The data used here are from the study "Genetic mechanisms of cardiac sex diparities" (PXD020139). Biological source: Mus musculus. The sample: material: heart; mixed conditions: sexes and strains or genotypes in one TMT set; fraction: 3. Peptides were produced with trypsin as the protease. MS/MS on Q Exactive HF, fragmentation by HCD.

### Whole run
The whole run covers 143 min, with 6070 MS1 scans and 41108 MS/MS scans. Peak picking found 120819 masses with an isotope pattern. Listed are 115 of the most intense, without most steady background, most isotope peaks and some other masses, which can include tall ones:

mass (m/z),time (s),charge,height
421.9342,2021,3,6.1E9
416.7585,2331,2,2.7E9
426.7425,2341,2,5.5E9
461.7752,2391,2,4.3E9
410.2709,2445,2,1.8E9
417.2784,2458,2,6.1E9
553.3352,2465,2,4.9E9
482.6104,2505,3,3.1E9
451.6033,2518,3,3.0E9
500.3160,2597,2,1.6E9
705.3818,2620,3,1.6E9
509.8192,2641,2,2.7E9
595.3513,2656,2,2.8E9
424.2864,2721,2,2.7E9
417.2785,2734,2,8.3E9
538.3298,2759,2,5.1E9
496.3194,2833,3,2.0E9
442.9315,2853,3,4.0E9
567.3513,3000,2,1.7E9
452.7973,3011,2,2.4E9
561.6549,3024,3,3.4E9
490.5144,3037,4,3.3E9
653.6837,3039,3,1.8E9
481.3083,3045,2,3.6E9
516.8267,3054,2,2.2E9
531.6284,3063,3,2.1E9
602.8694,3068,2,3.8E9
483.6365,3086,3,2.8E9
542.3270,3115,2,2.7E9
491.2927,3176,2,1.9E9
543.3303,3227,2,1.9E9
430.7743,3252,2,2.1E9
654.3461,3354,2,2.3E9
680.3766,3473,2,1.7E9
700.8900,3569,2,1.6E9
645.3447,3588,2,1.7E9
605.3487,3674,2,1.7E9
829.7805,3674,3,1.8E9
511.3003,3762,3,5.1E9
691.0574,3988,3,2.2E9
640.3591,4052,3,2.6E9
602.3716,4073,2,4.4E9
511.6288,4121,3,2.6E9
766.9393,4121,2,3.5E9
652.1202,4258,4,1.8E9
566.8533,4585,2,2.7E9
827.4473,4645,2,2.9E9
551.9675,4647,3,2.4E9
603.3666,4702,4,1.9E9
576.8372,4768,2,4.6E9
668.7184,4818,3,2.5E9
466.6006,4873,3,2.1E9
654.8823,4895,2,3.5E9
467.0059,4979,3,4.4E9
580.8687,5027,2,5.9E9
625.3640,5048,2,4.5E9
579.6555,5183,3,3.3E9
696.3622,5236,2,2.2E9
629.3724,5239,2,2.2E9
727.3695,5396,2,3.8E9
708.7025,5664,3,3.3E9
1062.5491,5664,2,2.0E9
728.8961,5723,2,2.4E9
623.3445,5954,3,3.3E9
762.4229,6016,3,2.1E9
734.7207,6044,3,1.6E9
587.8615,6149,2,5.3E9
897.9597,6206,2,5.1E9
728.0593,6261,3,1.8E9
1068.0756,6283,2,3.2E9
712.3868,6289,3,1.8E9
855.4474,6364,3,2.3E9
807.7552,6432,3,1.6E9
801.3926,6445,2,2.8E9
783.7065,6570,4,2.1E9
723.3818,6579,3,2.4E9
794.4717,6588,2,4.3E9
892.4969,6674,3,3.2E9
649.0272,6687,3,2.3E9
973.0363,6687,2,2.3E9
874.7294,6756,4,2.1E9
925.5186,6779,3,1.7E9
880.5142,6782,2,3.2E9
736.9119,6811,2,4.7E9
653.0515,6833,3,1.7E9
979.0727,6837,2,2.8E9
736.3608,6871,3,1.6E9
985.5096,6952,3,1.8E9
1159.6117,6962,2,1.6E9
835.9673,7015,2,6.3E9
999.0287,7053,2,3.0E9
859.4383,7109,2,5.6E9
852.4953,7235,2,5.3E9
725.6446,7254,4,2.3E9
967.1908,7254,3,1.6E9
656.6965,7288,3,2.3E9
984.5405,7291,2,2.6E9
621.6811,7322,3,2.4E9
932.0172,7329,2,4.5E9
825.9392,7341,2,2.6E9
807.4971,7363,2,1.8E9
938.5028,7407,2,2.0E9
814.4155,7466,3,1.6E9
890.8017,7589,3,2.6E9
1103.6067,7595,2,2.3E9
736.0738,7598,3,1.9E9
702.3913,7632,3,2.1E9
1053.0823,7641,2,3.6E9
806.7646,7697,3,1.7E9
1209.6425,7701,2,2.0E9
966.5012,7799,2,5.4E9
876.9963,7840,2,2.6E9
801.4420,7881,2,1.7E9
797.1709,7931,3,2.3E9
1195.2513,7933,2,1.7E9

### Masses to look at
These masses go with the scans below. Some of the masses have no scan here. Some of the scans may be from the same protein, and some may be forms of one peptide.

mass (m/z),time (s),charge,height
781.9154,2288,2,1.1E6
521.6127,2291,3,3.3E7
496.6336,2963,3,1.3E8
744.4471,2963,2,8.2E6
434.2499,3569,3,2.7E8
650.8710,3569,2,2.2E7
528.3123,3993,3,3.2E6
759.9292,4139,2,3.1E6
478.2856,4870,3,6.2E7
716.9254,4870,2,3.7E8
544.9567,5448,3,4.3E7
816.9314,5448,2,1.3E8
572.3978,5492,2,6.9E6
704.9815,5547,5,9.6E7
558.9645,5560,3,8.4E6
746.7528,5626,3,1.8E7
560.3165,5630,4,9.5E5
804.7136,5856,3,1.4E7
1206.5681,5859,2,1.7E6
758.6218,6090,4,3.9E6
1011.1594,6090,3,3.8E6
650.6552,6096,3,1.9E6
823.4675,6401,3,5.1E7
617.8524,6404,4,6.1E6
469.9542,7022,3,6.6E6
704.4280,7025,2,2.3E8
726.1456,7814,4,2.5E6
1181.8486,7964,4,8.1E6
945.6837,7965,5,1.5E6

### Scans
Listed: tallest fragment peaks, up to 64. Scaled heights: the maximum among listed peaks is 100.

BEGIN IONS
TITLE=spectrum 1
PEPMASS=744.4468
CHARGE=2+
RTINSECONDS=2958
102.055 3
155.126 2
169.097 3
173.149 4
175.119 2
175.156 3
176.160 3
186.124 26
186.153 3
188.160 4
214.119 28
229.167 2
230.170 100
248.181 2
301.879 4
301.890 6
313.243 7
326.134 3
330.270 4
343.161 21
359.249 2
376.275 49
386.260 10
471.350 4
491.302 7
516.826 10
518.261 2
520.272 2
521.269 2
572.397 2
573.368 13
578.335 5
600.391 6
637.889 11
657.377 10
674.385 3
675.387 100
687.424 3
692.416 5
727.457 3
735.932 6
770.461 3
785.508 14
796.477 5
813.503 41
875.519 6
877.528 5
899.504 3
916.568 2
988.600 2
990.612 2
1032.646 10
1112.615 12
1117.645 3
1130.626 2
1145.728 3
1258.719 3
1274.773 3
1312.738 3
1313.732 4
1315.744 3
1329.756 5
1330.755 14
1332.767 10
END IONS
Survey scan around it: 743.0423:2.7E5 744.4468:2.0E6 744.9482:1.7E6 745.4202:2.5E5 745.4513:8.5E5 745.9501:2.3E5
Peak annotations: [(376.275, "y1 +K[TMT6plex]"), (491.302, "y2 +D"), (578.335, "y3 +S"), (675.387, "y4 +P"), (1032.646, "y5 +K[TMT6plex]"), (516.826, "y5²⁺"), (1145.728, "y6 +I"), (573.368, "y6²⁺"), (1274.773, "y7 +E"), (637.889, "y7²⁺"), (687.424, "y8²⁺ +V"), (214.119, "b2 +NV"), (343.161, "b3 +E"), (813.503, "b5 +IK[TMT6plex]"), (1112.615, "b8 +PSD"), (359.249, "y1-NH3"), (657.377, "y4-H2O"), (326.134, "b3-NH3"), (796.477, "b5-NH3"), (186.124, "a2"), (785.508, "a5"), (735.932, "precursor-NH3²⁺"), (471.350, "IK[TMT6plex] internal"), (600.391, "EIK[TMT6plex] internal"), (102.055, "imm. E"), (230.170, "tag ion")]
Leading candidate: NVEIK[TMT6plex]PSDK[TMT6plex] - very strong
Source protein: Titin (Ttn, A2ASS6)

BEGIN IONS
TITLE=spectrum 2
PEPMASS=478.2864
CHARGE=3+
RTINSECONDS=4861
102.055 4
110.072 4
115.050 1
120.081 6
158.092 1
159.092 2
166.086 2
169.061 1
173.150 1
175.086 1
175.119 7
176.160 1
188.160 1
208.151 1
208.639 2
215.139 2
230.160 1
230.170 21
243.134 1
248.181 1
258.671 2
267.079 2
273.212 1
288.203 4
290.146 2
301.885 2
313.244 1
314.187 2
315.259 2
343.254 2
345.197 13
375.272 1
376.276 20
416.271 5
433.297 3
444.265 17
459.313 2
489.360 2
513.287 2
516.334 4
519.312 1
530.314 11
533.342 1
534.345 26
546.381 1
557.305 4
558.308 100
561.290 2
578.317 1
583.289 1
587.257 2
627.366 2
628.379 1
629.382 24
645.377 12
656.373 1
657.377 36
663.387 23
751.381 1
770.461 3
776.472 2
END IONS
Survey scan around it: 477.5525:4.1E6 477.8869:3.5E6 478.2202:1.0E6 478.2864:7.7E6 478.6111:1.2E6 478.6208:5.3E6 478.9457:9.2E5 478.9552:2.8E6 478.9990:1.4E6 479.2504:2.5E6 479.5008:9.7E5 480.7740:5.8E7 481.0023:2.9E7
Peak annotations: [(376.276, "y1 +K[TMT6plex]"), (534.345, "y3 +GT"), (663.387, "y4 +E"), (776.472, "y5 +I"), (345.197, "b1 +[TMT6plex]-D"), (444.265, "b2 +V"), (558.308, "b3 +N"), (657.377, "b4 +V"), (770.461, "b5 +I"), (459.313, "y2-H2O"), (230.160, "y2-H2O²⁺"), (516.334, "y3-H2O"), (258.671, "y3-H2O²⁺"), (645.377, "y4-H2O"), (416.271, "a2"), (530.314, "a3"), (629.382, "a4"), (215.139, "IE-CO internal"), (243.134, "IE internal"), (102.055, "imm. E"), (230.170, "tag ion")]
Leading candidate: [TMT6plex]-DVNVIEGTK[TMT6plex] - very strong
Source protein: Titin (Ttn, A2ASS6)

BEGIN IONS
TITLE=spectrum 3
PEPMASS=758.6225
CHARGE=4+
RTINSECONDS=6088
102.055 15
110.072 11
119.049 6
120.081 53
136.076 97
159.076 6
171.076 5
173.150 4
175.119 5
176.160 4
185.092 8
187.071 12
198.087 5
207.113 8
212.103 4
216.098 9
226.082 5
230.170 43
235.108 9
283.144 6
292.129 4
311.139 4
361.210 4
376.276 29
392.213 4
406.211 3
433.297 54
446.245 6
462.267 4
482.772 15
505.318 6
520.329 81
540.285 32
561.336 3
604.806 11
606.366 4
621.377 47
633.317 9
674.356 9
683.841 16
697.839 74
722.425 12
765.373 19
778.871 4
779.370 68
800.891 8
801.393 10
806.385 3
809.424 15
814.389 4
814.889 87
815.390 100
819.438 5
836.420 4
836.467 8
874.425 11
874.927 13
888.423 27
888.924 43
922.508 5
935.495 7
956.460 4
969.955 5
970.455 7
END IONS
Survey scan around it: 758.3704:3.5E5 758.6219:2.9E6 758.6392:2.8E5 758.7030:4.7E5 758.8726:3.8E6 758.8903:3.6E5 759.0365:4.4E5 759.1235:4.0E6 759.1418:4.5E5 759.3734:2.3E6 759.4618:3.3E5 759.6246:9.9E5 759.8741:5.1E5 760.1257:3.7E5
Peak annotations: [(376.276, "y1 +K[TMT6plex]"), (433.297, "y2 +G"), (520.329, "y3 +S"), (621.377, "y4 +T"), (722.425, "y5 +T"), (836.467, "y6 +N"), (361.210, "b1 +[TMT6plex]-M"), (482.772, "b4²⁺ +MK[TMT6plex]D"), (540.285, "b5²⁺ +D"), (604.806, "b6²⁺ +E"), (633.317, "b7²⁺ +G"), (697.839, "b8²⁺ +E"), (779.370, "b9²⁺ +Y"), (814.889, "b10²⁺ +A"), (888.423, "b11²⁺ +F"), (969.955, "b12²⁺ +Y"), (819.438, "y6-NH3"), (874.927, "y14-H2O²⁺"), (159.076, "EG-CO internal"), (187.071, "EG internal"), (198.087, "NT-H2O internal"), (207.113, "YA-CO internal"), (216.098, "NT internal"), (235.108, "YA internal"), (283.144, "FY-CO internal"), (292.129, "YAG internal"), (311.139, "FY internal"), (102.055, "imm. E"), (120.081, "imm. F"), (136.076, "imm. Y"), (230.170, "tag ion"), (815.390, "b10²⁺ 13C"), (888.924, "b11²⁺ 13C"), (970.455, "b12²⁺ 13C")]
Leading candidate: [TMT6plex]-MMK[TMT6plex]DDEGEYAFYAGENTTSGK[TMT6plex] - very strong
Source protein: Titin (Ttn, A2ASS6)

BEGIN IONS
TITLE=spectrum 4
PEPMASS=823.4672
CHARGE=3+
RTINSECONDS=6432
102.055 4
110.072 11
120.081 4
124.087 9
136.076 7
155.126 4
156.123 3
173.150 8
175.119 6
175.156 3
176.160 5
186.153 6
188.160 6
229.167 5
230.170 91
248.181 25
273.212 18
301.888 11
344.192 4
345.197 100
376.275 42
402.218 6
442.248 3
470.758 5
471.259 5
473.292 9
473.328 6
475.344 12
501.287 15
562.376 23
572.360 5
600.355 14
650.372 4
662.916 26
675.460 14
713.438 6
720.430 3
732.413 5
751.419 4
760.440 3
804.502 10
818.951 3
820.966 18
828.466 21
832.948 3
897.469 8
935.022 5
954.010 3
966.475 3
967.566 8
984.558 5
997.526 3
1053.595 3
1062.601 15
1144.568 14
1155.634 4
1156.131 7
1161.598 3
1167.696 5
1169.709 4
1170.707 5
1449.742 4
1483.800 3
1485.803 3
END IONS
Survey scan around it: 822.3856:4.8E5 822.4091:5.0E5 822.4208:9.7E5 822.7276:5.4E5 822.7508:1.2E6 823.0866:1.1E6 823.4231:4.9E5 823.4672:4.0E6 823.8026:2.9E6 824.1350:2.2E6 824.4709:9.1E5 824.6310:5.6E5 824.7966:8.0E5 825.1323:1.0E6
Peak annotations: [(376.275, "y1 +K[TMT6plex]"), (475.344, "y2 +V"), (562.376, "y3 +S"), (675.460, "y4 +I"), (804.502, "y5 +E"), (967.566, "y6 +Y"), (662.916, "y7²⁺ +K[TMT6plex]"), (720.430, "y8²⁺ +D"), (820.966, "y10²⁺ +SN"), (935.022, "y12²⁺ +LD"), (984.558, "y13²⁺ +V"), (1062.601, "y15²⁺ +GV"), (345.197, "b1 +[TMT6plex]-N[Deamidated]"), (402.218, "b2 +G"), (501.287, "b3 +V"), (600.355, "b4 +V"), (713.438, "b5 +L"), (828.466, "b6 +D"), (1144.568, "b9 +SND"), (751.419, "b10²⁺ +K[TMT6plex]"), (832.948, "b11²⁺ +Y"), (897.469, "b12²⁺ +E"), (954.010, "b13²⁺ +I"), (997.526, "b14²⁺ +S"), (1053.595, "y15-H2O²⁺"), (473.292, "a3"), (572.360, "a4"), (650.372, "K[TMT6plex]YE internal"), (102.055, "imm. E"), (136.076, "imm. Y"), (230.170, "tag ion")]
Leading candidate: [TMT6plex]-N[Deamidated]GVVLDSNDK[TMT6plex]YEISVK[TMT6plex] - very strong
Source protein: Titin (Ttn, A2ASS6)

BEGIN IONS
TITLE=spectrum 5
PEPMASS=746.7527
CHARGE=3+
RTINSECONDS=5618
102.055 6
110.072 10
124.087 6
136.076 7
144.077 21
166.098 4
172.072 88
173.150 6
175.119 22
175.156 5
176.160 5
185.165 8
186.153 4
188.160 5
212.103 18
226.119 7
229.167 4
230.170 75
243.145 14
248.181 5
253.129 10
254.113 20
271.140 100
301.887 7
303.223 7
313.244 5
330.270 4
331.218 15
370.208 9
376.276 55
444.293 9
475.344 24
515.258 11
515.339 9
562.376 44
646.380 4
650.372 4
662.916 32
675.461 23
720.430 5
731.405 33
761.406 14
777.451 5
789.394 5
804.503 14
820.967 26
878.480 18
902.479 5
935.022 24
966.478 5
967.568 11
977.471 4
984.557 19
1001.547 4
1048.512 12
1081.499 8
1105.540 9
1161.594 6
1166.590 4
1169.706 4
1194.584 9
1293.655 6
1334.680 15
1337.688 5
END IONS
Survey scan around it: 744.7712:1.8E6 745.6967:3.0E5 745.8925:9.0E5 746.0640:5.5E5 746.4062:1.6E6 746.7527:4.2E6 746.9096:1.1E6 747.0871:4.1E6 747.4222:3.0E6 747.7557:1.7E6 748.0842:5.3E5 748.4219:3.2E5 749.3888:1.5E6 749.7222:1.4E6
Against scan 4, this peptide measures about 230.14 Da lighter. The peaks in common include that scan's y4, y5, y6, y7²⁺, y8²⁺, y10²⁺, y12²⁺ and y13²⁺. Moved by the same mass: scan 4's b2 to 172.072, b3 to 271.140, b4 to 370.208.
Peak annotations: [(376.276, "y1 +K[TMT6plex]"), (475.344, "y2 +V"), (562.376, "y3 +S"), (675.461, "y4 +I"), (804.503, "y5 +E"), (967.568, "y6 +Y"), (662.916, "y7²⁺ +K[TMT6plex]"), (720.430, "y8²⁺ +D"), (777.451, "y9²⁺ +N"), (820.967, "y10²⁺ +S"), (878.480, "y11²⁺ +D"), (935.022, "y12²⁺ +L"), (984.557, "y13²⁺ +V"), (172.072, "b2 +NG"), (271.140, "b3 +V"), (370.208, "b4 +V"), (253.129, "b3-H2O"), (254.113, "b3-NH3"), (144.077, "a2"), (243.145, "a3"), (650.372, "K[TMT6plex]YE internal"), (102.055, "imm. E"), (136.076, "imm. Y"), (230.170, "tag ion")]
Leading candidate: NGVVLDSNDK[TMT6plex]YEISVK[TMT6plex] - very strong
Source protein: Titin (Ttn, A2ASS6)

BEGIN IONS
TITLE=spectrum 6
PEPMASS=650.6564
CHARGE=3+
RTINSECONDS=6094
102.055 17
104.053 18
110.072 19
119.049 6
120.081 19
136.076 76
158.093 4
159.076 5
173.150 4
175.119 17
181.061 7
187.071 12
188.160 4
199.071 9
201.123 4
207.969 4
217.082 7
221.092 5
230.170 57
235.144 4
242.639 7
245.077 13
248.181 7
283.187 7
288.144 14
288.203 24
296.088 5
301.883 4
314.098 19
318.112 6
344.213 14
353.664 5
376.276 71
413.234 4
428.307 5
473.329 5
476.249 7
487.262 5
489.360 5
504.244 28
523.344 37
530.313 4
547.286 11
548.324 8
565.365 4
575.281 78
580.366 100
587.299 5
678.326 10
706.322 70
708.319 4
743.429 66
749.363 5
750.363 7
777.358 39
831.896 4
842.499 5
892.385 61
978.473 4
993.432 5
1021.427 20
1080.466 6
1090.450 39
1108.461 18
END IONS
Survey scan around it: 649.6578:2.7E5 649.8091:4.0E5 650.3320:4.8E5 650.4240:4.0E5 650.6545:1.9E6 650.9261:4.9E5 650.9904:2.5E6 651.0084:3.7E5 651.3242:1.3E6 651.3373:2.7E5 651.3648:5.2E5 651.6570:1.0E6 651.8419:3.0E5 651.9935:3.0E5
Peak annotations: [(376.276, "y1 +K[TMT6plex]"), (523.344, "y2 +F"), (580.366, "y3 +G"), (743.429, "y4 +Y"), (842.499, "y5 +V"), (587.299, "y8²⁺ +DES"), (344.213, "b1 +[TMT6plex]-N"), (504.244, "b2 +C[Carbamidomethyl]"), (575.281, "b3 +A"), (706.322, "b4 +M"), (777.358, "b5 +A"), (892.385, "b6 +D"), (1021.427, "b7 +E"), (1108.461, "b8 +S"), (1090.450, "b8-H2O"), (476.249, "a2"), (547.286, "a3"), (678.326, "a4"), (749.363, "a5"), (993.432, "a7"), (1080.466, "a8"), (159.076, "AD-CO internal"), (187.071, "AD internal"), (199.071, "ES-H2O internal"), (217.082, "ES internal"), (221.092, "YG internal"), (245.077, "DE internal"), (318.112, "MAD internal"), (102.055, "imm. E"), (104.053, "imm. M"), (120.081, "imm. F"), (136.076, "imm. Y"), (230.170, "tag ion")]
Leading candidate: [TMT6plex]-NC[Carbamidomethyl]AMADESVYGFK[TMT6plex] - very strong
Source protein: Titin (Ttn, A2ASS6)

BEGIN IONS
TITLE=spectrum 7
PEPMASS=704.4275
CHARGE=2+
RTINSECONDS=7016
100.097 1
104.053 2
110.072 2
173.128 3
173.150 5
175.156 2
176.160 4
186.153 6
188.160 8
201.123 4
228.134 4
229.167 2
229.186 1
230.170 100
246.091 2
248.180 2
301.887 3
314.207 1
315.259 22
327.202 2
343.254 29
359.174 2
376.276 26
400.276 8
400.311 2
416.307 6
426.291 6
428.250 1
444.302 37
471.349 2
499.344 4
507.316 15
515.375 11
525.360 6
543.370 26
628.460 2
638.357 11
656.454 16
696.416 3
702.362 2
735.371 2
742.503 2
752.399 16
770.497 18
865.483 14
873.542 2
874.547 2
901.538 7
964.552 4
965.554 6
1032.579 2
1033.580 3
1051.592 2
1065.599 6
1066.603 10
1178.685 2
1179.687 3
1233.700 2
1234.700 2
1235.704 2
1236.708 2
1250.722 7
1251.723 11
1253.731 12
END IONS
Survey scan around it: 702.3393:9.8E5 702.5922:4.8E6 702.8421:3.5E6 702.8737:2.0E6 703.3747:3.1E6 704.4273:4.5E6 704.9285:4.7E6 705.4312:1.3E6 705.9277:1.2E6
Peak annotations: [(376.276, "y1 +K[TMT6plex]"), (507.316, "y2 +M"), (638.357, "y3 +M"), (752.399, "y4 +N"), (865.483, "y5 +L"), (964.552, "y6 +V"), (1065.599, "y7 +T"), (343.254, "b1 +[TMT6plex]-L"), (444.302, "b2 +T"), (543.370, "b3 +V"), (656.454, "b4 +L"), (770.497, "b5 +N"), (901.538, "b6 +M"), (1032.579, "b7 +M"), (735.371, "y4-NH3"), (426.291, "b2-H2O"), (525.360, "b3-H2O"), (315.259, "a1"), (416.307, "a2"), (515.375, "a3"), (628.460, "a4"), (742.503, "a5"), (873.542, "a6"), (173.128, "TV-CO internal"), (201.123, "TV internal"), (228.134, "LN internal"), (246.091, "NM internal"), (314.207, "TVL internal"), (327.202, "VLN internal"), (359.174, "LNM internal"), (428.250, "TVLN internal"), (104.053, "imm. M"), (230.170, "tag ion"), (874.547, "a6 13C")]
Leading candidate: [TMT6plex]-LTVLNMMK[TMT6plex] - very strong
Source protein: Titin (Ttn, A2ASS6)

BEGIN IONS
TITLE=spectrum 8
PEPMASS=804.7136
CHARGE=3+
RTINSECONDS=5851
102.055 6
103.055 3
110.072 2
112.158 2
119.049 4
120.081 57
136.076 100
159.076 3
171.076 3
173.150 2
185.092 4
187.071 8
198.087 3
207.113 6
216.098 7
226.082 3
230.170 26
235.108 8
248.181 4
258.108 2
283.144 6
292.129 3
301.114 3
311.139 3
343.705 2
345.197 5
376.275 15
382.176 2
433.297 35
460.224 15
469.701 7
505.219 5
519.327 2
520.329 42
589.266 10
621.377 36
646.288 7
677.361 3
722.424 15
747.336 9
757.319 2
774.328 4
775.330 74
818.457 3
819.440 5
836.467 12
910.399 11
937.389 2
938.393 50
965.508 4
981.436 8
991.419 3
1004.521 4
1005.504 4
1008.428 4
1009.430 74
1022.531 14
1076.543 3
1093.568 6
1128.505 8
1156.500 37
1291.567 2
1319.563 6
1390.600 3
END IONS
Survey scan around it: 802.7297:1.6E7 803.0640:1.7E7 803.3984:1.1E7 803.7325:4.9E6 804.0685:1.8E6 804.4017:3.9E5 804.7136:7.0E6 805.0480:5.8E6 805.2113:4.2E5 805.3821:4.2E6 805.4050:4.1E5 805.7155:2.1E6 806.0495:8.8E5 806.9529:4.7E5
Compared with scan 3, the neutral mass is about 619.34 Da lighter. The peaks in common include that scan's y1, y2, y3, y4, y5 and y6.
Peak annotations: [(376.275, "y1 +K[TMT6plex]"), (433.297, "y2 +G"), (520.329, "y3 +S"), (621.377, "y4 +T"), (722.424, "y5 +T"), (836.467, "y6 +N"), (965.508, "y7 +E"), (1022.531, "y8 +G"), (1093.568, "y9 +A"), (345.197, "b1 +[TMT6plex]-D"), (460.224, "b2 +D"), (589.266, "b3 +E"), (646.288, "b4 +G"), (775.330, "b5 +E"), (938.393, "b6 +Y"), (1009.430, "b7 +A"), (1156.500, "b8 +F"), (1319.563, "b9 +Y"), (1390.600, "b10 +A"), (818.457, "y6-H2O"), (819.440, "y6-NH3"), (1004.521, "y8-H2O"), (1005.504, "y8-NH3"), (1076.543, "y9-NH3"), (757.319, "b5-H2O"), (991.419, "b7-H2O"), (747.336, "a5"), (910.399, "a6"), (981.436, "a7"), (1128.505, "a8"), (1291.567, "a9"), (159.076, "EG-CO internal"), (187.071, "EG internal"), (198.087, "NT-H2O internal"), (207.113, "YA-CO internal"), (216.098, "NT internal"), (235.108, "YA internal"), (258.108, "AGE internal"), (283.144, "FY-CO internal"), (292.129, "YAG internal"), (301.114, "GEN internal"), (311.139, "FY internal"), (382.176, "YAF internal"), (102.055, "imm. E"), (120.081, "imm. F"), (136.076, "imm. Y"), (230.170, "tag ion")]
Leading candidate: [TMT6plex]-DDEGEYAFYAGENTTSGK[TMT6plex] - very strong
Source protein: Titin (Ttn, A2ASS6)

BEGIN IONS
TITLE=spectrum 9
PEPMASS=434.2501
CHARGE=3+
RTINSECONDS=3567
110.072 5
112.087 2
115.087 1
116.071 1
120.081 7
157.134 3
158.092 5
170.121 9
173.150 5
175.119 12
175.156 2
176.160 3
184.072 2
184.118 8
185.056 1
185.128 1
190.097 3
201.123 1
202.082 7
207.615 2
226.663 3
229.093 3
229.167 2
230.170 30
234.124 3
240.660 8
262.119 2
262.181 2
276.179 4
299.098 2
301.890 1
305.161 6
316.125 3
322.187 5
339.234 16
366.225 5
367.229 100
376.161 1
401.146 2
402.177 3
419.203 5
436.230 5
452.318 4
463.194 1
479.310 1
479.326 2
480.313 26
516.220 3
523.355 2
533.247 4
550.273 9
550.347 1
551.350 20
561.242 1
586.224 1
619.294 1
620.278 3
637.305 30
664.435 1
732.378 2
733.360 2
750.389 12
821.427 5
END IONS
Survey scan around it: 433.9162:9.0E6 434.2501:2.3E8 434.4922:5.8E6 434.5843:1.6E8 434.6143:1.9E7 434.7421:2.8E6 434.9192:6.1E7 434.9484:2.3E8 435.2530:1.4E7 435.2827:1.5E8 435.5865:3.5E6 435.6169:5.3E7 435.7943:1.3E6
Peak annotations: [(175.119, "y1 +R"), (322.187, "y2 +F"), (436.230, "y3 +N"), (550.273, "y4 +N"), (637.305, "y5 +S"), (750.389, "y6 +L"), (821.427, "y7 +A"), (367.229, "b1 +[TMT6plex]-H"), (184.118, "b1²⁺"), (480.313, "b2 +L"), (240.660, "b2²⁺"), (551.350, "b3 +A"), (276.179, "b3²⁺"), (664.435, "b4 +L"), (158.092, "y1-NH3"), (305.161, "y2-NH3"), (419.203, "y3-NH3"), (533.247, "y4-NH3"), (619.294, "y5-H2O"), (620.278, "y5-NH3"), (732.378, "y6-H2O"), (733.360, "y6-NH3"), (339.234, "a1"), (452.318, "a2"), (523.355, "a3"), (157.134, "LA-CO internal"), (184.072, "SN-H2O internal"), (185.128, "LA internal"), (201.123, "LS internal"), (202.082, "SN internal"), (229.093, "NN internal"), (234.124, "NF-CO internal"), (262.119, "NF internal"), (316.125, "SNN internal"), (376.161, "NNF internal"), (463.194, "SNNF internal"), (110.072, "imm. H"), (112.087, "imm. R-NH3"), (120.081, "imm. F"), (230.170, "tag ion")]
Leading candidate: [TMT6plex]-HLALSNNFR - very strong
Source protein: Titin (Ttn, A2ASS6)

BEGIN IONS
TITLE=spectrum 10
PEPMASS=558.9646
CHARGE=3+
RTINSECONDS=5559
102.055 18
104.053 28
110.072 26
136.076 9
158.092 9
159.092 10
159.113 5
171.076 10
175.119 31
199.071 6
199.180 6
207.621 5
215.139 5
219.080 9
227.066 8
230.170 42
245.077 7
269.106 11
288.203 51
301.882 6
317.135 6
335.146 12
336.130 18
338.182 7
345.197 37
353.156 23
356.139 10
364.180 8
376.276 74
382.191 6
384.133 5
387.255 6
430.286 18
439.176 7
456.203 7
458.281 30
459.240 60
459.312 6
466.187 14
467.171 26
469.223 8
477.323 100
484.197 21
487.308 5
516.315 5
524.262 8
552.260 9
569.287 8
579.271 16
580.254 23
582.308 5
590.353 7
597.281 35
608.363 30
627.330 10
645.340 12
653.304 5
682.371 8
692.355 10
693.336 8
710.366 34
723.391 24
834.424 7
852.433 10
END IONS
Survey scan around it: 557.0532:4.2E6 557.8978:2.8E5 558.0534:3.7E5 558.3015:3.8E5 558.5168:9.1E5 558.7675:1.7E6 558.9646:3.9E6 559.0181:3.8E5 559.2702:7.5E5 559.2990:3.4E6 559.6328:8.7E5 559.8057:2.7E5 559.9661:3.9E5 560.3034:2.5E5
Peak annotations: [(376.276, "y1 +K[TMT6plex]"), (477.323, "y2 +T"), (608.363, "y3 +M"), (723.391, "y4 +D"), (852.433, "y5 +E"), (353.156, "b3 +QSH"), (484.197, "b4 +M"), (597.281, "b5 +L"), (710.366, "b6 +L"), (459.312, "y2-H2O"), (590.353, "y3-H2O"), (834.424, "y5-H2O"), (199.071, "b2-NH3"), (335.146, "b3-H2O"), (336.130, "b3-NH3"), (466.187, "b4-H2O"), (467.171, "b4-NH3"), (579.271, "b5-H2O"), (580.254, "b5-NH3"), (692.355, "b6-H2O"), (693.336, "b6-NH3"), (456.203, "a4"), (569.287, "a5"), (682.371, "a6"), (227.066, "ED-H2O internal"), (245.077, "ED internal"), (269.106, "HM internal"), (356.139, "SHM internal"), (382.191, "HML internal"), (469.223, "SHML internal"), (102.055, "imm. E"), (104.053, "imm. M"), (110.072, "imm. H"), (230.170, "tag ion")]
Leading candidate: QSHMLLIEDMTK[TMT6plex] - very strong
Source protein: Titin (Ttn, A2ASS6)

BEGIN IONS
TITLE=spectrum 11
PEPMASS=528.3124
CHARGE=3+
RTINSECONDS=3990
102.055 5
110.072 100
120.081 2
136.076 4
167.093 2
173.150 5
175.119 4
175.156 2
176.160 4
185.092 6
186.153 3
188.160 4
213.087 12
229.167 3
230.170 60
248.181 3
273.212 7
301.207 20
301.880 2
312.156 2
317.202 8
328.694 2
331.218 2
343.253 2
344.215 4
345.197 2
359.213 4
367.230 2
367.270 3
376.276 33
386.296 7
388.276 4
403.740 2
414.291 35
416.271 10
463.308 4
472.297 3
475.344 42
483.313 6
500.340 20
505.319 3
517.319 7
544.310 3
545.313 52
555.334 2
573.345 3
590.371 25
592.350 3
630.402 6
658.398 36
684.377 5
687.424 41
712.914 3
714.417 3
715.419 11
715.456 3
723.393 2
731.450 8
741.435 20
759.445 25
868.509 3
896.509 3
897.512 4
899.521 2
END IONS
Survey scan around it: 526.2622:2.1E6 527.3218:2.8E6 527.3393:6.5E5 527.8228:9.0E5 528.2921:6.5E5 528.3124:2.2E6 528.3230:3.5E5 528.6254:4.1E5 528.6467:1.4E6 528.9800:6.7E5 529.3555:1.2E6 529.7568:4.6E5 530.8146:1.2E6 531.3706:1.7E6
Peak annotations: [(376.276, "y1 +K[TMT6plex]"), (475.344, "y2 +V"), (590.371, "y3 +D"), (687.424, "y4 +P"), (344.215, "y4²⁺"), (317.202, "b1 +[TMT6plex]-S"), (416.271, "b2 +V"), (545.313, "b3 +E"), (658.398, "b4 +L"), (759.445, "b5 +T"), (896.509, "b6 +H"), (573.345, "y3-NH3"), (403.740, "y5-H2O²⁺"), (741.435, "b5-H2O"), (388.276, "a2"), (517.319, "a3"), (630.402, "a4"), (731.450, "a5"), (868.509, "a6"), (185.092, "PD-CO internal"), (213.087, "PD internal"), (312.156, "PDV internal"), (102.055, "imm. E"), (110.072, "imm. H"), (230.170, "tag ion")]
Leading candidate: [TMT6plex]-SVELTHPDVK[TMT6plex] - very strong
Source protein: Titin (Ttn, A2ASS6)

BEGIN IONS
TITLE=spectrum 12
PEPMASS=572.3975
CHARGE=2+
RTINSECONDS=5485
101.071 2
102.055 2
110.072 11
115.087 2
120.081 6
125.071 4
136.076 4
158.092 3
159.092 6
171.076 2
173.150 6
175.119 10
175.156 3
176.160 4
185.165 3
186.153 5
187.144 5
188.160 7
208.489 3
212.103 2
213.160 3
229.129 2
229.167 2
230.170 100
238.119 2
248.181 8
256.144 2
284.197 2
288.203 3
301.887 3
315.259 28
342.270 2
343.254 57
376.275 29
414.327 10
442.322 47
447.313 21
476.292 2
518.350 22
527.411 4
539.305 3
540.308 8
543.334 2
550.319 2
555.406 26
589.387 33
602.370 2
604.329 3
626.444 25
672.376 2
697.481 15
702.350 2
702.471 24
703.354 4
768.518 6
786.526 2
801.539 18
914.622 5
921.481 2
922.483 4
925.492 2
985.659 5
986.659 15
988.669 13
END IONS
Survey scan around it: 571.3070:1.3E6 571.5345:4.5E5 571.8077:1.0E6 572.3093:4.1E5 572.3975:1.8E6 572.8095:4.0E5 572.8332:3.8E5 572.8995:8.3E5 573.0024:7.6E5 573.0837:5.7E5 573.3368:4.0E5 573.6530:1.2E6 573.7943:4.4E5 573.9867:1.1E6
Peak annotations: [(376.275, "y1 +K[TMT6plex]"), (447.313, "y2 +A"), (518.350, "y3 +A"), (589.387, "y4 +A"), (702.471, "y5 +I"), (801.539, "y6 +V"), (343.254, "b1 +[TMT6plex]-L"), (442.322, "b2 +V"), (555.406, "b3 +I"), (626.444, "b4 +A"), (697.481, "b5 +A"), (768.518, "b6 +A"), (315.259, "a1"), (414.327, "a2"), (527.411, "a3"), (185.165, "VI-CO internal"), (213.160, "VI internal"), (284.197, "VIA internal"), (230.170, "tag ion")]
Leading candidate: [TMT6plex]-LVIAAAK[TMT6plex] - very strong
Source protein: Titin (Ttn, A2ASS6) (or a close relative)

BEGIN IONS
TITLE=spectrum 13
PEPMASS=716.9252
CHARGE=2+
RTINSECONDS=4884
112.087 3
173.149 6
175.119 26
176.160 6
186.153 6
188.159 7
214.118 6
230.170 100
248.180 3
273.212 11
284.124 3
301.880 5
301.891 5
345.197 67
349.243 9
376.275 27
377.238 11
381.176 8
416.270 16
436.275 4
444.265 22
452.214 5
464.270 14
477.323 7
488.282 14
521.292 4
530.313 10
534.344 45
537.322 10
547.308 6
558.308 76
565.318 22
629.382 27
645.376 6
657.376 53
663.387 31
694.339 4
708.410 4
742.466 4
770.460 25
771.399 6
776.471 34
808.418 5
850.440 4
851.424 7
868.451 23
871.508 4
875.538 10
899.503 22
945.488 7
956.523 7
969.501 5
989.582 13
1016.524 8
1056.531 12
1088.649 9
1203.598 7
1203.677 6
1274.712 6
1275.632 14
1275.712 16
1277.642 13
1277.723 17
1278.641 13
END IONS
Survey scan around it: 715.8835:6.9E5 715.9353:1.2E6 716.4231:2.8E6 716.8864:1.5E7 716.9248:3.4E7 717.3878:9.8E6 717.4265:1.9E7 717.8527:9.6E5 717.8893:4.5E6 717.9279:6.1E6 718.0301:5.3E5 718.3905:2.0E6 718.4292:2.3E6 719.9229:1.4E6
Same neutral mass as scan 2, in a different charge state and at about the same time. Shared peaks include that scan's b2, b3, b4, b5, y1, y3, y4 and y5.
Peak annotations: [(376.275, "y1 +K[TMT6plex]"), (477.323, "y2 +T"), (534.344, "y3 +G"), (663.387, "y4 +E"), (776.471, "y5 +I"), (875.538, "y6 +V"), (989.582, "y7 +N"), (1088.649, "y8 +V"), (345.197, "b1 +[TMT6plex]-D"), (444.265, "b2 +V"), (558.308, "b3 +N"), (657.376, "b4 +V"), (770.460, "b5 +I"), (899.503, "b6 +E"), (956.523, "b7 +G"), (645.376, "y4-H2O"), (416.270, "a2"), (530.313, "a3"), (629.382, "a4"), (742.466, "a5"), (871.508, "a6"), (708.410, "precursor-NH3²⁺"), (214.118, "VN internal"), (230.170, "tag ion")]
Leading candidate: [TMT6plex]-DVNVIEGTK[TMT6plex] - very strong
Source protein: Titin (Ttn, A2ASS6)
Likely co-fragmented peptide: [TMT6plex]-FSTPPGEALER/2 at m/z 716.89, with y1 175.119, b2 464.270, y4 488.282, b3 565.318, y7 771.399, y8 868.451, b7 945.488, y9 969.501, b8 1016.524, y10 1056.531

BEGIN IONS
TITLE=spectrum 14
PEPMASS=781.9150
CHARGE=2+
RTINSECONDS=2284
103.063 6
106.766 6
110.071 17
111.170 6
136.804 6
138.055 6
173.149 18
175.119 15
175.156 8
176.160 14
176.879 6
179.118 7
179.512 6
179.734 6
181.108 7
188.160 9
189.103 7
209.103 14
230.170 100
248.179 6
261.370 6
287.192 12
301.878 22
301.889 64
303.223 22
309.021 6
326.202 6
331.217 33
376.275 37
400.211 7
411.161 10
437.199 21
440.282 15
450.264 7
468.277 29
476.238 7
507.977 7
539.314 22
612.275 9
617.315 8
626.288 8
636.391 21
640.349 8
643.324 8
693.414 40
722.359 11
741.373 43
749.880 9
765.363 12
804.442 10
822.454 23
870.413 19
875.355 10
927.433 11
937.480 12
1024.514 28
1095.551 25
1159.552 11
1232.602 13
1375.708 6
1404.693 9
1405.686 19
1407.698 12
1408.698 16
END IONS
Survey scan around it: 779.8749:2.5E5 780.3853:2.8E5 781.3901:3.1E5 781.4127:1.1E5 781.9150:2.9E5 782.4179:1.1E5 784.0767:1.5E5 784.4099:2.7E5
Peak annotations: [(376.275, "y1 +K[TMT6plex]"), (636.391, "y3 +PY"), (693.414, "y4 +G"), (822.454, "y5 +E"), (937.480, "y6 +D"), (1024.514, "y7 +S"), (1095.551, "y8 +A"), (1232.602, "y9 +H"), (331.217, "b1 +[TMT6plex]-T"), (468.277, "b2 +H"), (539.314, "b3 +A"), (741.373, "b5 +SD"), (870.413, "b6 +E"), (927.433, "b7 +G"), (804.442, "y5-H2O"), (450.264, "b2-H2O"), (303.223, "a1"), (440.282, "a2"), (181.108, "HA-CO internal"), (209.103, "HA internal"), (411.161, "HASD internal"), (110.071, "imm. H"), (230.170, "tag ion")]
Leading candidate: [TMT6plex]-THASDEGPYK[TMT6plex] - very strong
Source protein: Titin (Ttn, A2ASS6)

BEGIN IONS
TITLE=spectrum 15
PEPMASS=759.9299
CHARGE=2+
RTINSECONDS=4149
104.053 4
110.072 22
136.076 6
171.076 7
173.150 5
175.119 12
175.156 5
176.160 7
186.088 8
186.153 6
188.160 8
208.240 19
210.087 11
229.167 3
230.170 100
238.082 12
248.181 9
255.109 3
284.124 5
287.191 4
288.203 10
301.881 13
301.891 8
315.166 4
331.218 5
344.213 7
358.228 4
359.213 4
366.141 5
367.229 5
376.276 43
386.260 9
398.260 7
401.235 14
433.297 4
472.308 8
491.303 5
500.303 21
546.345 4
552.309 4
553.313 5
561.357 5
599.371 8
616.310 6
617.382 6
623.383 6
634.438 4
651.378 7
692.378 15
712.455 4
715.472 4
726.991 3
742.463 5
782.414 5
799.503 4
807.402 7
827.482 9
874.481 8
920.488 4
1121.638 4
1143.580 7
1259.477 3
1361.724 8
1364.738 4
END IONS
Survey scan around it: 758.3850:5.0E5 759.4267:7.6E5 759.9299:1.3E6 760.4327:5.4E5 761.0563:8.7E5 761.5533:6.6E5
Peak annotations: [(376.276, "y1 +K[TMT6plex]"), (491.303, "y2 +D"), (692.378, "y4 +SN"), (807.402, "y5 +D"), (920.488, "y6 +L"), (344.213, "b1 +[TMT6plex]-N"), (401.235, "b2 +G"), (500.303, "b3 +V"), (599.371, "b4 +V"), (712.455, "b5 +L"), (827.482, "b6 +D"), (1143.580, "b9 +SND"), (472.308, "a3"), (230.170, "tag ion")]
Leading candidate: [TMT6plex]-NGVVLDSNDK[TMT6plex] - very strong
Source protein: Titin (Ttn, A2ASS6)

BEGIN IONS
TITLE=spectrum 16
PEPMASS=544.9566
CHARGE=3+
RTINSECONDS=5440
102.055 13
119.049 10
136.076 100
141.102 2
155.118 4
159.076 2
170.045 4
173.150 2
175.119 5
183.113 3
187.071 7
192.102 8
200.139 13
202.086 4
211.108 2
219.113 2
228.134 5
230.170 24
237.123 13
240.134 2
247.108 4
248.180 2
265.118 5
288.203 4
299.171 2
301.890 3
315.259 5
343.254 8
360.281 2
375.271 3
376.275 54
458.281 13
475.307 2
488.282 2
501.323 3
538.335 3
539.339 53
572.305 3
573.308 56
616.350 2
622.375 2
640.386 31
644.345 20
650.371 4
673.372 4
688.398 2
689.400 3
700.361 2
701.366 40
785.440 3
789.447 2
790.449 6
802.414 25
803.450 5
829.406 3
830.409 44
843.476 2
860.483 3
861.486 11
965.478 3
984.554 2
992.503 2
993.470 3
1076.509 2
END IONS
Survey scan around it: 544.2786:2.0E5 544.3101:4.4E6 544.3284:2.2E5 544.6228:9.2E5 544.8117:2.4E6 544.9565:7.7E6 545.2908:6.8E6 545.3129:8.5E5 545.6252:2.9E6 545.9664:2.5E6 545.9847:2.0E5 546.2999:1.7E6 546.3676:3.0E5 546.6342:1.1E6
Peak annotations: [(376.275, "y1 +K[TMT6plex]"), (539.339, "y2 +Y"), (640.386, "y3 +T"), (803.450, "y4 +Y"), (343.254, "b1 +[TMT6plex]-L"), (458.281, "b2 +D"), (573.308, "b3 +D"), (644.345, "b4 +A"), (701.366, "b5 +G"), (830.409, "b6 +E"), (993.470, "b7 +Y"), (622.375, "y3-H2O"), (785.440, "y4-H2O"), (1076.509, "b8-H2O"), (315.259, "a1"), (616.350, "a4"), (673.372, "a5"), (802.414, "a6"), (965.478, "a7"), (159.076, "DA-CO internal"), (187.071, "DA internal"), (237.123, "YT-CO internal"), (247.108, "YT-H2O internal"), (265.118, "YT internal"), (102.055, "imm. E"), (136.076, "imm. Y"), (230.170, "tag ion")]
Leading candidate: [TMT6plex]-LDDAGEYTYK[TMT6plex] - very strong
Source protein: Titin (Ttn, A2ASS6)

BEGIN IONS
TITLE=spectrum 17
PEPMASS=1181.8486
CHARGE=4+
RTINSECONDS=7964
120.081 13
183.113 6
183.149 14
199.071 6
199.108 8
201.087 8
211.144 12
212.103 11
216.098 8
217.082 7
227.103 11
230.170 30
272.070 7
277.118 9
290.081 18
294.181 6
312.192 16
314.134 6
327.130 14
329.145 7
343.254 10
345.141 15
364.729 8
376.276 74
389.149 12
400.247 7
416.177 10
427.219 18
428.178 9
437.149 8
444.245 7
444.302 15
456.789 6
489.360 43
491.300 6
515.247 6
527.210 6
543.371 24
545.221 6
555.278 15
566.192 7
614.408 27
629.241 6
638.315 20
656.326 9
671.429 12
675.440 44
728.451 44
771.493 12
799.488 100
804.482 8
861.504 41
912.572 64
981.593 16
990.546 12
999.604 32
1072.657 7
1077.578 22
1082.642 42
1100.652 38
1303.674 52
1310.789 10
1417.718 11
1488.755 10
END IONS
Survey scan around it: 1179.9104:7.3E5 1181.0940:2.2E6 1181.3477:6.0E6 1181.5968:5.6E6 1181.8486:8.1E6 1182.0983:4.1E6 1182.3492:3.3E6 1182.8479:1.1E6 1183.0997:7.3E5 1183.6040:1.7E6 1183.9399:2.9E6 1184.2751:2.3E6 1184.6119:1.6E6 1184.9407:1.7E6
Peak annotations: [(376.276, "y1 +K[TMT6plex]"), (489.360, "y2 +L"), (675.440, "y3 +W"), (804.482, "y4 +E"), (861.504, "y5 +G"), (990.546, "y6 +E"), (1077.578, "y7 +S"), (1303.674, "y9 +PE"), (1417.718, "y10 +N"), (1488.755, "y11 +A"), (343.254, "b1 +[TMT6plex]-L"), (444.302, "b2 +T"), (543.371, "b3 +V"), (614.408, "b4 +A"), (671.429, "b5 +G"), (728.451, "b6 +G"), (799.488, "b7 +A"), (912.572, "b8 +I"), (999.604, "b9 +S"), (1100.652, "b10 +T"), (1310.789, "b12 +PL"), (981.593, "b9-H2O"), (1082.642, "b10-H2O"), (771.493, "a7"), (1072.657, "a10"), (183.149, "PL-CO internal"), (199.071, "TD-H2O internal"), (199.108, "TP internal"), (201.087, "AE internal"), (211.144, "PL internal"), (212.103, "NP internal"), (216.098, "SQ internal"), (217.082, "TD internal"), (227.103, "PE internal"), (272.070, "EC[Carbamidomethyl]-H2O internal"), (277.118, "FE internal"), (290.081, "EC[Carbamidomethyl] internal"), (294.181, "TPL-H2O internal"), (312.192, "TPL internal"), (314.134, "PES internal"), (327.130, "TDQ-H2O internal"), (329.145, "QEA internal"), (345.141, "TDQ internal"), (389.149, "C[Carbamidomethyl]EV internal"), (416.177, "AESQ internal"), (427.219, "PLTD internal"), (428.178, "NPES internal"), (437.149, "FEC[Carbamidomethyl] internal"), (555.278, "PLTDQ internal"), (566.192, "FEC[Carbamidomethyl]E internal"), (629.241, "PESEGE internal"), (656.326, "PLTDQT internal"), (120.081, "imm. F"), (230.170, "tag ion")]
Leading candidate: [TMT6plex]-LTVAGGAISTPLTDQTVAESQEAVFEC[Carbamidomethyl]EVANPESEGEWLK[TMT6plex] as its M+3 isotope - very strong
Source protein: Titin (Ttn, A2ASS6)

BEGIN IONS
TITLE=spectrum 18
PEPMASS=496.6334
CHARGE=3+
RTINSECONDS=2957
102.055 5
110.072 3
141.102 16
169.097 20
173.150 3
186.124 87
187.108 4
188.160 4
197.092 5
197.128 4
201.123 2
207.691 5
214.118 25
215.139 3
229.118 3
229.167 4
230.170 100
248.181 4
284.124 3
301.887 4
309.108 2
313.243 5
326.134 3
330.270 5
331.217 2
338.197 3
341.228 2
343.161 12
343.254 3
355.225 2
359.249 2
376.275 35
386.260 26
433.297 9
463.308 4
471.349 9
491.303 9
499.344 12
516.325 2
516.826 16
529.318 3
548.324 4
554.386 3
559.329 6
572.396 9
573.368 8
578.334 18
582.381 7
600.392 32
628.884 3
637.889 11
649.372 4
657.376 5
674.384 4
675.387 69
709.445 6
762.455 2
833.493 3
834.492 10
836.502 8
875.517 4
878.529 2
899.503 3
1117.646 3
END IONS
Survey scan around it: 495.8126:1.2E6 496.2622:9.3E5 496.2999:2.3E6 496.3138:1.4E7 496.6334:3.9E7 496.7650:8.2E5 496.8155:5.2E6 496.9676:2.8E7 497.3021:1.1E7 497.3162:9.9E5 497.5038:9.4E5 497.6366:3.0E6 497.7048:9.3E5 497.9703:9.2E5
The same neutral mass as scan 1, at another charge and at about the same time. Shared peaks include that scan's b3, y1, y2, y3, y4, y5²⁺, y6²⁺ and y7²⁺.
Peak annotations: [(376.275, "y1 +K[TMT6plex]"), (491.303, "y2 +D"), (578.334, "y3 +S"), (675.387, "y4 +P"), (338.197, "y4²⁺"), (516.826, "y5²⁺ +K[TMT6plex]"), (573.368, "y6²⁺ +I"), (637.889, "y7²⁺ +E"), (214.118, "b2 +NV"), (343.161, "b3 +E"), (359.249, "y1-NH3"), (657.376, "y4-H2O"), (628.884, "y7-H2O²⁺"), (197.092, "b2-NH3"), (326.134, "b3-NH3"), (186.124, "a2"), (201.123, "VE-CO internal"), (229.118, "VE internal"), (471.349, "IK[TMT6plex] internal"), (582.381, "EIK[TMT6plex]-H2O internal"), (600.392, "EIK[TMT6plex] internal"), (102.055, "imm. E"), (230.170, "tag ion")]
Leading candidate: NVEIK[TMT6plex]PSDK[TMT6plex] - very strong
Source protein: Titin (Ttn, A2ASS6)

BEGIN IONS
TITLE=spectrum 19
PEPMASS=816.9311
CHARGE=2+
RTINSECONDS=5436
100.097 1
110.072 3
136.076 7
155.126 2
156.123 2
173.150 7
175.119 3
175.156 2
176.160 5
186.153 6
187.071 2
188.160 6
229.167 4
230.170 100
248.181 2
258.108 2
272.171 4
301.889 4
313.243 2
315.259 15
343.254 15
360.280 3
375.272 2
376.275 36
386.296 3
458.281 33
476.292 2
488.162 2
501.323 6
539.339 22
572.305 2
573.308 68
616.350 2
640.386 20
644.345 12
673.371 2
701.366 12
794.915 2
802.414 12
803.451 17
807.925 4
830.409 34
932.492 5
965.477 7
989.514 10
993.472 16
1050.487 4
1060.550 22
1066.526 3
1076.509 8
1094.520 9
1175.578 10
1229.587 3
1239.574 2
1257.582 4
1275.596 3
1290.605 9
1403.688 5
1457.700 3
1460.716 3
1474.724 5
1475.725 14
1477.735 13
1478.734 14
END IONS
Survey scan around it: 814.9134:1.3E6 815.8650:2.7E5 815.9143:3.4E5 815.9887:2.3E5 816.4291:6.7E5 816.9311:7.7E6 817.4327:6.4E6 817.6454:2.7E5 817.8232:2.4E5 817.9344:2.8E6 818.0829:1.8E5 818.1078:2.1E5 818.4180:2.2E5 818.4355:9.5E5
The same neutral mass as scan 16, at another charge and at about the same time. The peaks in common include scan 16's b4, b5, b6, b7, y1, y2, y3 and y4.
Peak annotations: [(376.275, "y1 +K[TMT6plex]"), (539.339, "y2 +Y"), (640.386, "y3 +T"), (803.451, "y4 +Y"), (932.492, "y5 +E"), (989.514, "y6 +G"), (1060.550, "y7 +A"), (1175.578, "y8 +D"), (1290.605, "y9 +D"), (343.254, "b1 +[TMT6plex]-L"), (458.281, "b2 +D"), (573.308, "b3 +D"), (644.345, "b4 +A"), (701.366, "b5 +G"), (830.409, "b6 +E"), (993.472, "b7 +Y"), (1094.520, "b8 +T"), (1257.582, "b9 +Y"), (1076.509, "b8-H2O"), (1239.574, "b9-H2O"), (315.259, "a1"), (616.350, "a4"), (673.371, "a5"), (802.414, "a6"), (965.477, "a7"), (1066.526, "a8"), (1229.587, "a9"), (807.925, "precursor-H2O²⁺"), (187.071, "DA internal"), (258.108, "AGE internal"), (136.076, "imm. Y"), (230.170, "tag ion")]
Leading candidate: [TMT6plex]-LDDAGEYTYK[TMT6plex] - very strong
Source protein: Titin (Ttn, A2ASS6)

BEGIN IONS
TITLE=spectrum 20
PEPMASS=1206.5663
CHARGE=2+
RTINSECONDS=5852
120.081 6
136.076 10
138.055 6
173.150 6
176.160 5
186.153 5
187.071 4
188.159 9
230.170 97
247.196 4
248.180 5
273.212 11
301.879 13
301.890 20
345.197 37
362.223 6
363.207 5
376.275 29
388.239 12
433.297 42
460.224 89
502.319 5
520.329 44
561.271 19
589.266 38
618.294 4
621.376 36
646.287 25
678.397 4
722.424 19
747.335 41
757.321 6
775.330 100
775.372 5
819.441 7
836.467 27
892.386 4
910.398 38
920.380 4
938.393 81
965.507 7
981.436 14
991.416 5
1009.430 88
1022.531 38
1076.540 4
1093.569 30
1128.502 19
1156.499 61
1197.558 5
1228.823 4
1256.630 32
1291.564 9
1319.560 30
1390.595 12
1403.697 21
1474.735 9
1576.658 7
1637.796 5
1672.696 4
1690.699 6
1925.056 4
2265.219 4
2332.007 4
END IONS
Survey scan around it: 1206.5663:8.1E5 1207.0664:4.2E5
Same neutral mass as scan 8, at another charge and at about the same time. The peaks in common include scan 8's y2, y3, y4, y5, y6, y7, y8 and y9.
Peak annotations: [(376.275, "y1 +K[TMT6plex]"), (433.297, "y2 +G"), (520.329, "y3 +S"), (621.376, "y4 +T"), (722.424, "y5 +T"), (836.467, "y6 +N"), (965.507, "y7 +E"), (1022.531, "y8 +G"), (1093.569, "y9 +A"), (1256.630, "y10 +Y"), (1403.697, "y11 +F"), (1474.735, "y12 +A"), (1637.796, "y13 +Y"), (345.197, "b1 +[TMT6plex]-D"), (460.224, "b2 +D"), (589.266, "b3 +E"), (646.287, "b4 +G"), (775.330, "b5 +E"), (938.393, "b6 +Y"), (1009.430, "b7 +A"), (1156.499, "b8 +F"), (1319.560, "b9 +Y"), (1390.595, "b10 +A"), (1576.658, "b12 +GE"), (1690.699, "b13 +N"), (502.319, "y3-H2O"), (819.441, "y6-NH3"), (1076.540, "y9-NH3"), (757.321, "b5-H2O"), (920.380, "b6-H2O"), (991.416, "b7-H2O"), (1672.696, "b13-H2O"), (561.271, "a3"), (618.294, "a4"), (747.335, "a5"), (910.398, "a6"), (981.436, "a7"), (1128.502, "a8"), (1291.564, "a9"), (1197.558, "precursor-H2O²⁺"), (187.071, "EG internal"), (120.081, "imm. F"), (136.076, "imm. Y"), (230.170, "tag ion")]
Leading candidate: [TMT6plex]-DDEGEYAFYAGENTTSGK[TMT6plex] - very strong
Source protein: Titin (Ttn, A2ASS6)

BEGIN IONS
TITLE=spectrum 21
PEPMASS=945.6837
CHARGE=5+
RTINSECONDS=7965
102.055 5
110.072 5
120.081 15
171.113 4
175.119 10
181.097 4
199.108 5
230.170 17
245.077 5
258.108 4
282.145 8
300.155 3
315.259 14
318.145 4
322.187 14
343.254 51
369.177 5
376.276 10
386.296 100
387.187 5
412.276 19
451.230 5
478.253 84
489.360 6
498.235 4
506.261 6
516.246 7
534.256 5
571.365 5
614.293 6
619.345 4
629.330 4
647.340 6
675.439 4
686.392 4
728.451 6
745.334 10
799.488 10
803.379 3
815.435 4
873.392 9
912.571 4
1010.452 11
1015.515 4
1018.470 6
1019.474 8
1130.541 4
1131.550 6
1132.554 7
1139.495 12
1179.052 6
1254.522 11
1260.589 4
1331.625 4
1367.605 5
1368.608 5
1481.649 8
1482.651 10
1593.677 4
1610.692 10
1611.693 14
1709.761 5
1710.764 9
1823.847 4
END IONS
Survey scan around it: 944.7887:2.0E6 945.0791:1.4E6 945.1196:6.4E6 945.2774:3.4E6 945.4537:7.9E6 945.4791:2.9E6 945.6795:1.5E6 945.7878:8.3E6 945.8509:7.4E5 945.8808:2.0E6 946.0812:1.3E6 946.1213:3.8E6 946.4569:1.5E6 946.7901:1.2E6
Peak annotations: [(376.276, "y1 +K[TMT6plex]"), (489.360, "y2 +L"), (675.439, "y3 +W"), (343.254, "b1 +[TMT6plex]-L"), (728.451, "b6"), (799.488, "b7 +A"), (912.571, "b8 +I"), (315.259, "a1"), (102.055, "imm. E"), (120.081, "imm. F"), (230.170, "tag ion")]
Leading candidate: [TMT6plex]-LTVAGGAISTPLTDQTVAESQEAVFEC[Carbamidomethyl]EVANPESEGEWLK[TMT6plex] as its M+3 isotope - weak
Source protein: Titin (Ttn, A2ASS6), if the peptide is right

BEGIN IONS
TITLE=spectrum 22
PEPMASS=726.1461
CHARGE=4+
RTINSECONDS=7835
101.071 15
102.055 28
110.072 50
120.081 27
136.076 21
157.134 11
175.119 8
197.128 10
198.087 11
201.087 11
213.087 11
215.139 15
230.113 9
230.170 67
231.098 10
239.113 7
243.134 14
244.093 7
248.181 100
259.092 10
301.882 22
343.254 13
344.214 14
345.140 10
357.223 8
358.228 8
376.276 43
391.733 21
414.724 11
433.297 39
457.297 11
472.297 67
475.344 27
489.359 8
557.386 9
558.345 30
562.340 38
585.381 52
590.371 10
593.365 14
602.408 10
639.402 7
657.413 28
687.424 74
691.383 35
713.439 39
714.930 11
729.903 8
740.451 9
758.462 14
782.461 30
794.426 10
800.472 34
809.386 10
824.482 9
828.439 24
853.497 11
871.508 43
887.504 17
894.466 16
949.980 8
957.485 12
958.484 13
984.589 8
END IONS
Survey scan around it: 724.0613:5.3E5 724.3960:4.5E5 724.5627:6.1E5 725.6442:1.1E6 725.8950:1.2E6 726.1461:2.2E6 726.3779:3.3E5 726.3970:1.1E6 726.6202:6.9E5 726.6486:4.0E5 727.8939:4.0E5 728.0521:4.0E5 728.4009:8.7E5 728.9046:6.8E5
Relative to scan 11, this peptide measures about 1318.64 Da heavier. The peaks in common include scan 11's y1, y2, y3 and y4.
Peak annotations: [(376.276, "y1 +K[TMT6plex]"), (475.344, "y2 +V"), (590.371, "y3 +D"), (687.424, "y4 +P"), (824.482, "y5 +H"), (344.214, "b1 +[TMT6plex]-N"), (457.297, "b2 +L"), (558.345, "b3 +T"), (657.413, "b4 +V"), (758.462, "b5 +T"), (887.504, "b6 +E"), (639.402, "b4-H2O"), (740.451, "b5-H2O"), (345.140, "TQD internal"), (101.071, "imm. Q"), (102.055, "imm. E"), (110.072, "imm. H"), (120.081, "imm. F"), (230.170, "tag ion")]
Leading candidate: [TMT6plex]-NLTVTETQDAVFSVELTHPDVK[TMT6plex] - very strong
Source protein: Titin (Ttn, A2ASS6)

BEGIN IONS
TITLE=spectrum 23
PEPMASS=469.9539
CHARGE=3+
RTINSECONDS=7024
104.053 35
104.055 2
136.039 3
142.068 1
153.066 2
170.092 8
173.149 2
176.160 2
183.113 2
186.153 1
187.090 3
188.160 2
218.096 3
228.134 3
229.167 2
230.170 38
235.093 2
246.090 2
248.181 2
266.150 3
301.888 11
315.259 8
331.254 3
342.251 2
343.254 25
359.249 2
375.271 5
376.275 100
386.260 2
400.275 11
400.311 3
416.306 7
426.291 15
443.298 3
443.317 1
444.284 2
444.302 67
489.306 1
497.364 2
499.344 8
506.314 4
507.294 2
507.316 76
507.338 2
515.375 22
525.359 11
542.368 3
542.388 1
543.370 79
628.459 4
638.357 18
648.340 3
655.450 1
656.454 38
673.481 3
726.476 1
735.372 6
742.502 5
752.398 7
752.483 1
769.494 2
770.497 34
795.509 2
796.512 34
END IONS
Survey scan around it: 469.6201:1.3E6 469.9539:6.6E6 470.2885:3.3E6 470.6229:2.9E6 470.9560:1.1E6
Same neutral mass as scan 7, at another charge and at about the same time. The peaks in common include scan 7's b2, b3, b4, b5, y1, y2, y3 and y4.
Peak annotations: [(376.275, "y1 +K[TMT6plex]"), (507.316, "y2 +M"), (638.357, "y3 +M"), (752.398, "y4 +N"), (343.254, "b1 +[TMT6plex]-L"), (444.302, "b2 +T"), (543.370, "b3 +V"), (656.454, "b4 +L"), (770.497, "b5 +N"), (359.249, "y1-NH3"), (489.306, "y2-H2O"), (735.372, "y4-NH3"), (426.291, "b2-H2O"), (525.359, "b3-H2O"), (752.483, "b5-H2O"), (315.259, "a1"), (416.306, "a2"), (515.375, "a3"), (628.459, "a4"), (742.502, "a5"), (218.096, "NM-CO internal"), (228.134, "LN internal"), (246.090, "NM internal"), (104.053, "imm. M"), (230.170, "tag ion")]
Leading candidate: [TMT6plex]-LTVLNMMK[TMT6plex] - very strong
Source protein: Titin (Ttn, A2ASS6)

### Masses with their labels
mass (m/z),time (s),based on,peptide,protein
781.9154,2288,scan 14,[TMT6plex]-THASDEGPYK[TMT6plex],Ttn
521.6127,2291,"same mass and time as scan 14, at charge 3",[TMT6plex]-THASDEGPYK[TMT6plex],Ttn
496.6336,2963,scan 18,NVEIK[TMT6plex]PSDK[TMT6plex],Ttn
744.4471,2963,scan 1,NVEIK[TMT6plex]PSDK[TMT6plex],Ttn
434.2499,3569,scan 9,[TMT6plex]-HLALSNNFR,Ttn
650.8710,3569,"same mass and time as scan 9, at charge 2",[TMT6plex]-HLALSNNFR,Ttn
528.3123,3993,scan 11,[TMT6plex]-SVELTHPDVK[TMT6plex],Ttn
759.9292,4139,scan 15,[TMT6plex]-NGVVLDSNDK[TMT6plex],Ttn
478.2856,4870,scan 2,[TMT6plex]-DVNVIEGTK[TMT6plex],Ttn
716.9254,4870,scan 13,[TMT6plex]-DVNVIEGTK[TMT6plex],Ttn
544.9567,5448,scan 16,[TMT6plex]-LDDAGEYTYK[TMT6plex],Ttn
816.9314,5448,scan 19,[TMT6plex]-LDDAGEYTYK[TMT6plex],Ttn
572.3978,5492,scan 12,[TMT6plex]-LVIAAAK[TMT6plex],Ttn (or a close relative)
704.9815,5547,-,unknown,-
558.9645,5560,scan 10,QSHMLLIEDMTK[TMT6plex],Ttn
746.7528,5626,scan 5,NGVVLDSNDK[TMT6plex]YEISVK[TMT6plex],Ttn
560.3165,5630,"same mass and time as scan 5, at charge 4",NGVVLDSNDK[TMT6plex]YEISVK[TMT6plex],Ttn
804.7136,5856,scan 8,[TMT6plex]-DDEGEYAFYAGENTTSGK[TMT6plex],Ttn
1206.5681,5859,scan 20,[TMT6plex]-DDEGEYAFYAGENTTSGK[TMT6plex],Ttn
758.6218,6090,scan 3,[TMT6plex]-MMK[TMT6plex]DDEGEYAFYAGENTTSGK[TMT6plex],Ttn
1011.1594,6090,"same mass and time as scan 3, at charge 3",[TMT6plex]-MMK[TMT6plex]DDEGEYAFYAGENTTSGK[TMT6plex],Ttn
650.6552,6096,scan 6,[TMT6plex]-NC[Carbamidomethyl]AMADESVYGFK[TMT6plex],Ttn
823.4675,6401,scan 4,[TMT6plex]-N[Deamidated]GVVLDSNDK[TMT6plex]YEISVK[TMT6plex],Ttn
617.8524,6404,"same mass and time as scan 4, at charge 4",[TMT6plex]-N[Deamidated]GVVLDSNDK[TMT6plex]YEISVK[TMT6plex],Ttn
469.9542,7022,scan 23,[TMT6plex]-LTVLNMMK[TMT6plex],Ttn
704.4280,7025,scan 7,[TMT6plex]-LTVLNMMK[TMT6plex],Ttn
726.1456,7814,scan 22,[TMT6plex]-NLTVTETQDAVFSVELTHPDVK[TMT6plex],Ttn
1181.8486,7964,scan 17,[TMT6plex]-LTVAGGAISTPLTDQTVAESQEAVFEC[Carbamidomethyl]EVANPESEGEWLK[TMT6plex] as its M+3 isotope,Ttn
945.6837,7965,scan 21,[TMT6plex]-LTVAGGAISTPLTDQTVAESQEAVFEC[Carbamidomethyl]EVANPESEGEWLK[TMT6plex] as its M+3 isotope (uncertain),"Ttn, if the peptide is right"

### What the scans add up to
- Scans 1, 2, 3, 4, 5, 6, 7, 8, 9, 10, 11, 12, 13, 14, 15, 16, 17, 18, 19, 20, 22 and 23: 16 peptides of Titin (Ttn, A2ASS6). These scans cover residues 2414-2425, 2459-2467, 2513-2522, 2595-2660, 2664-2672, 2682-2698, 2721-2742, 2749-2764, 2774-2786 and 2837-2845 of its 35213 residues. 1 of the peptides could also come from a close relative. Scan 21 may belong here too.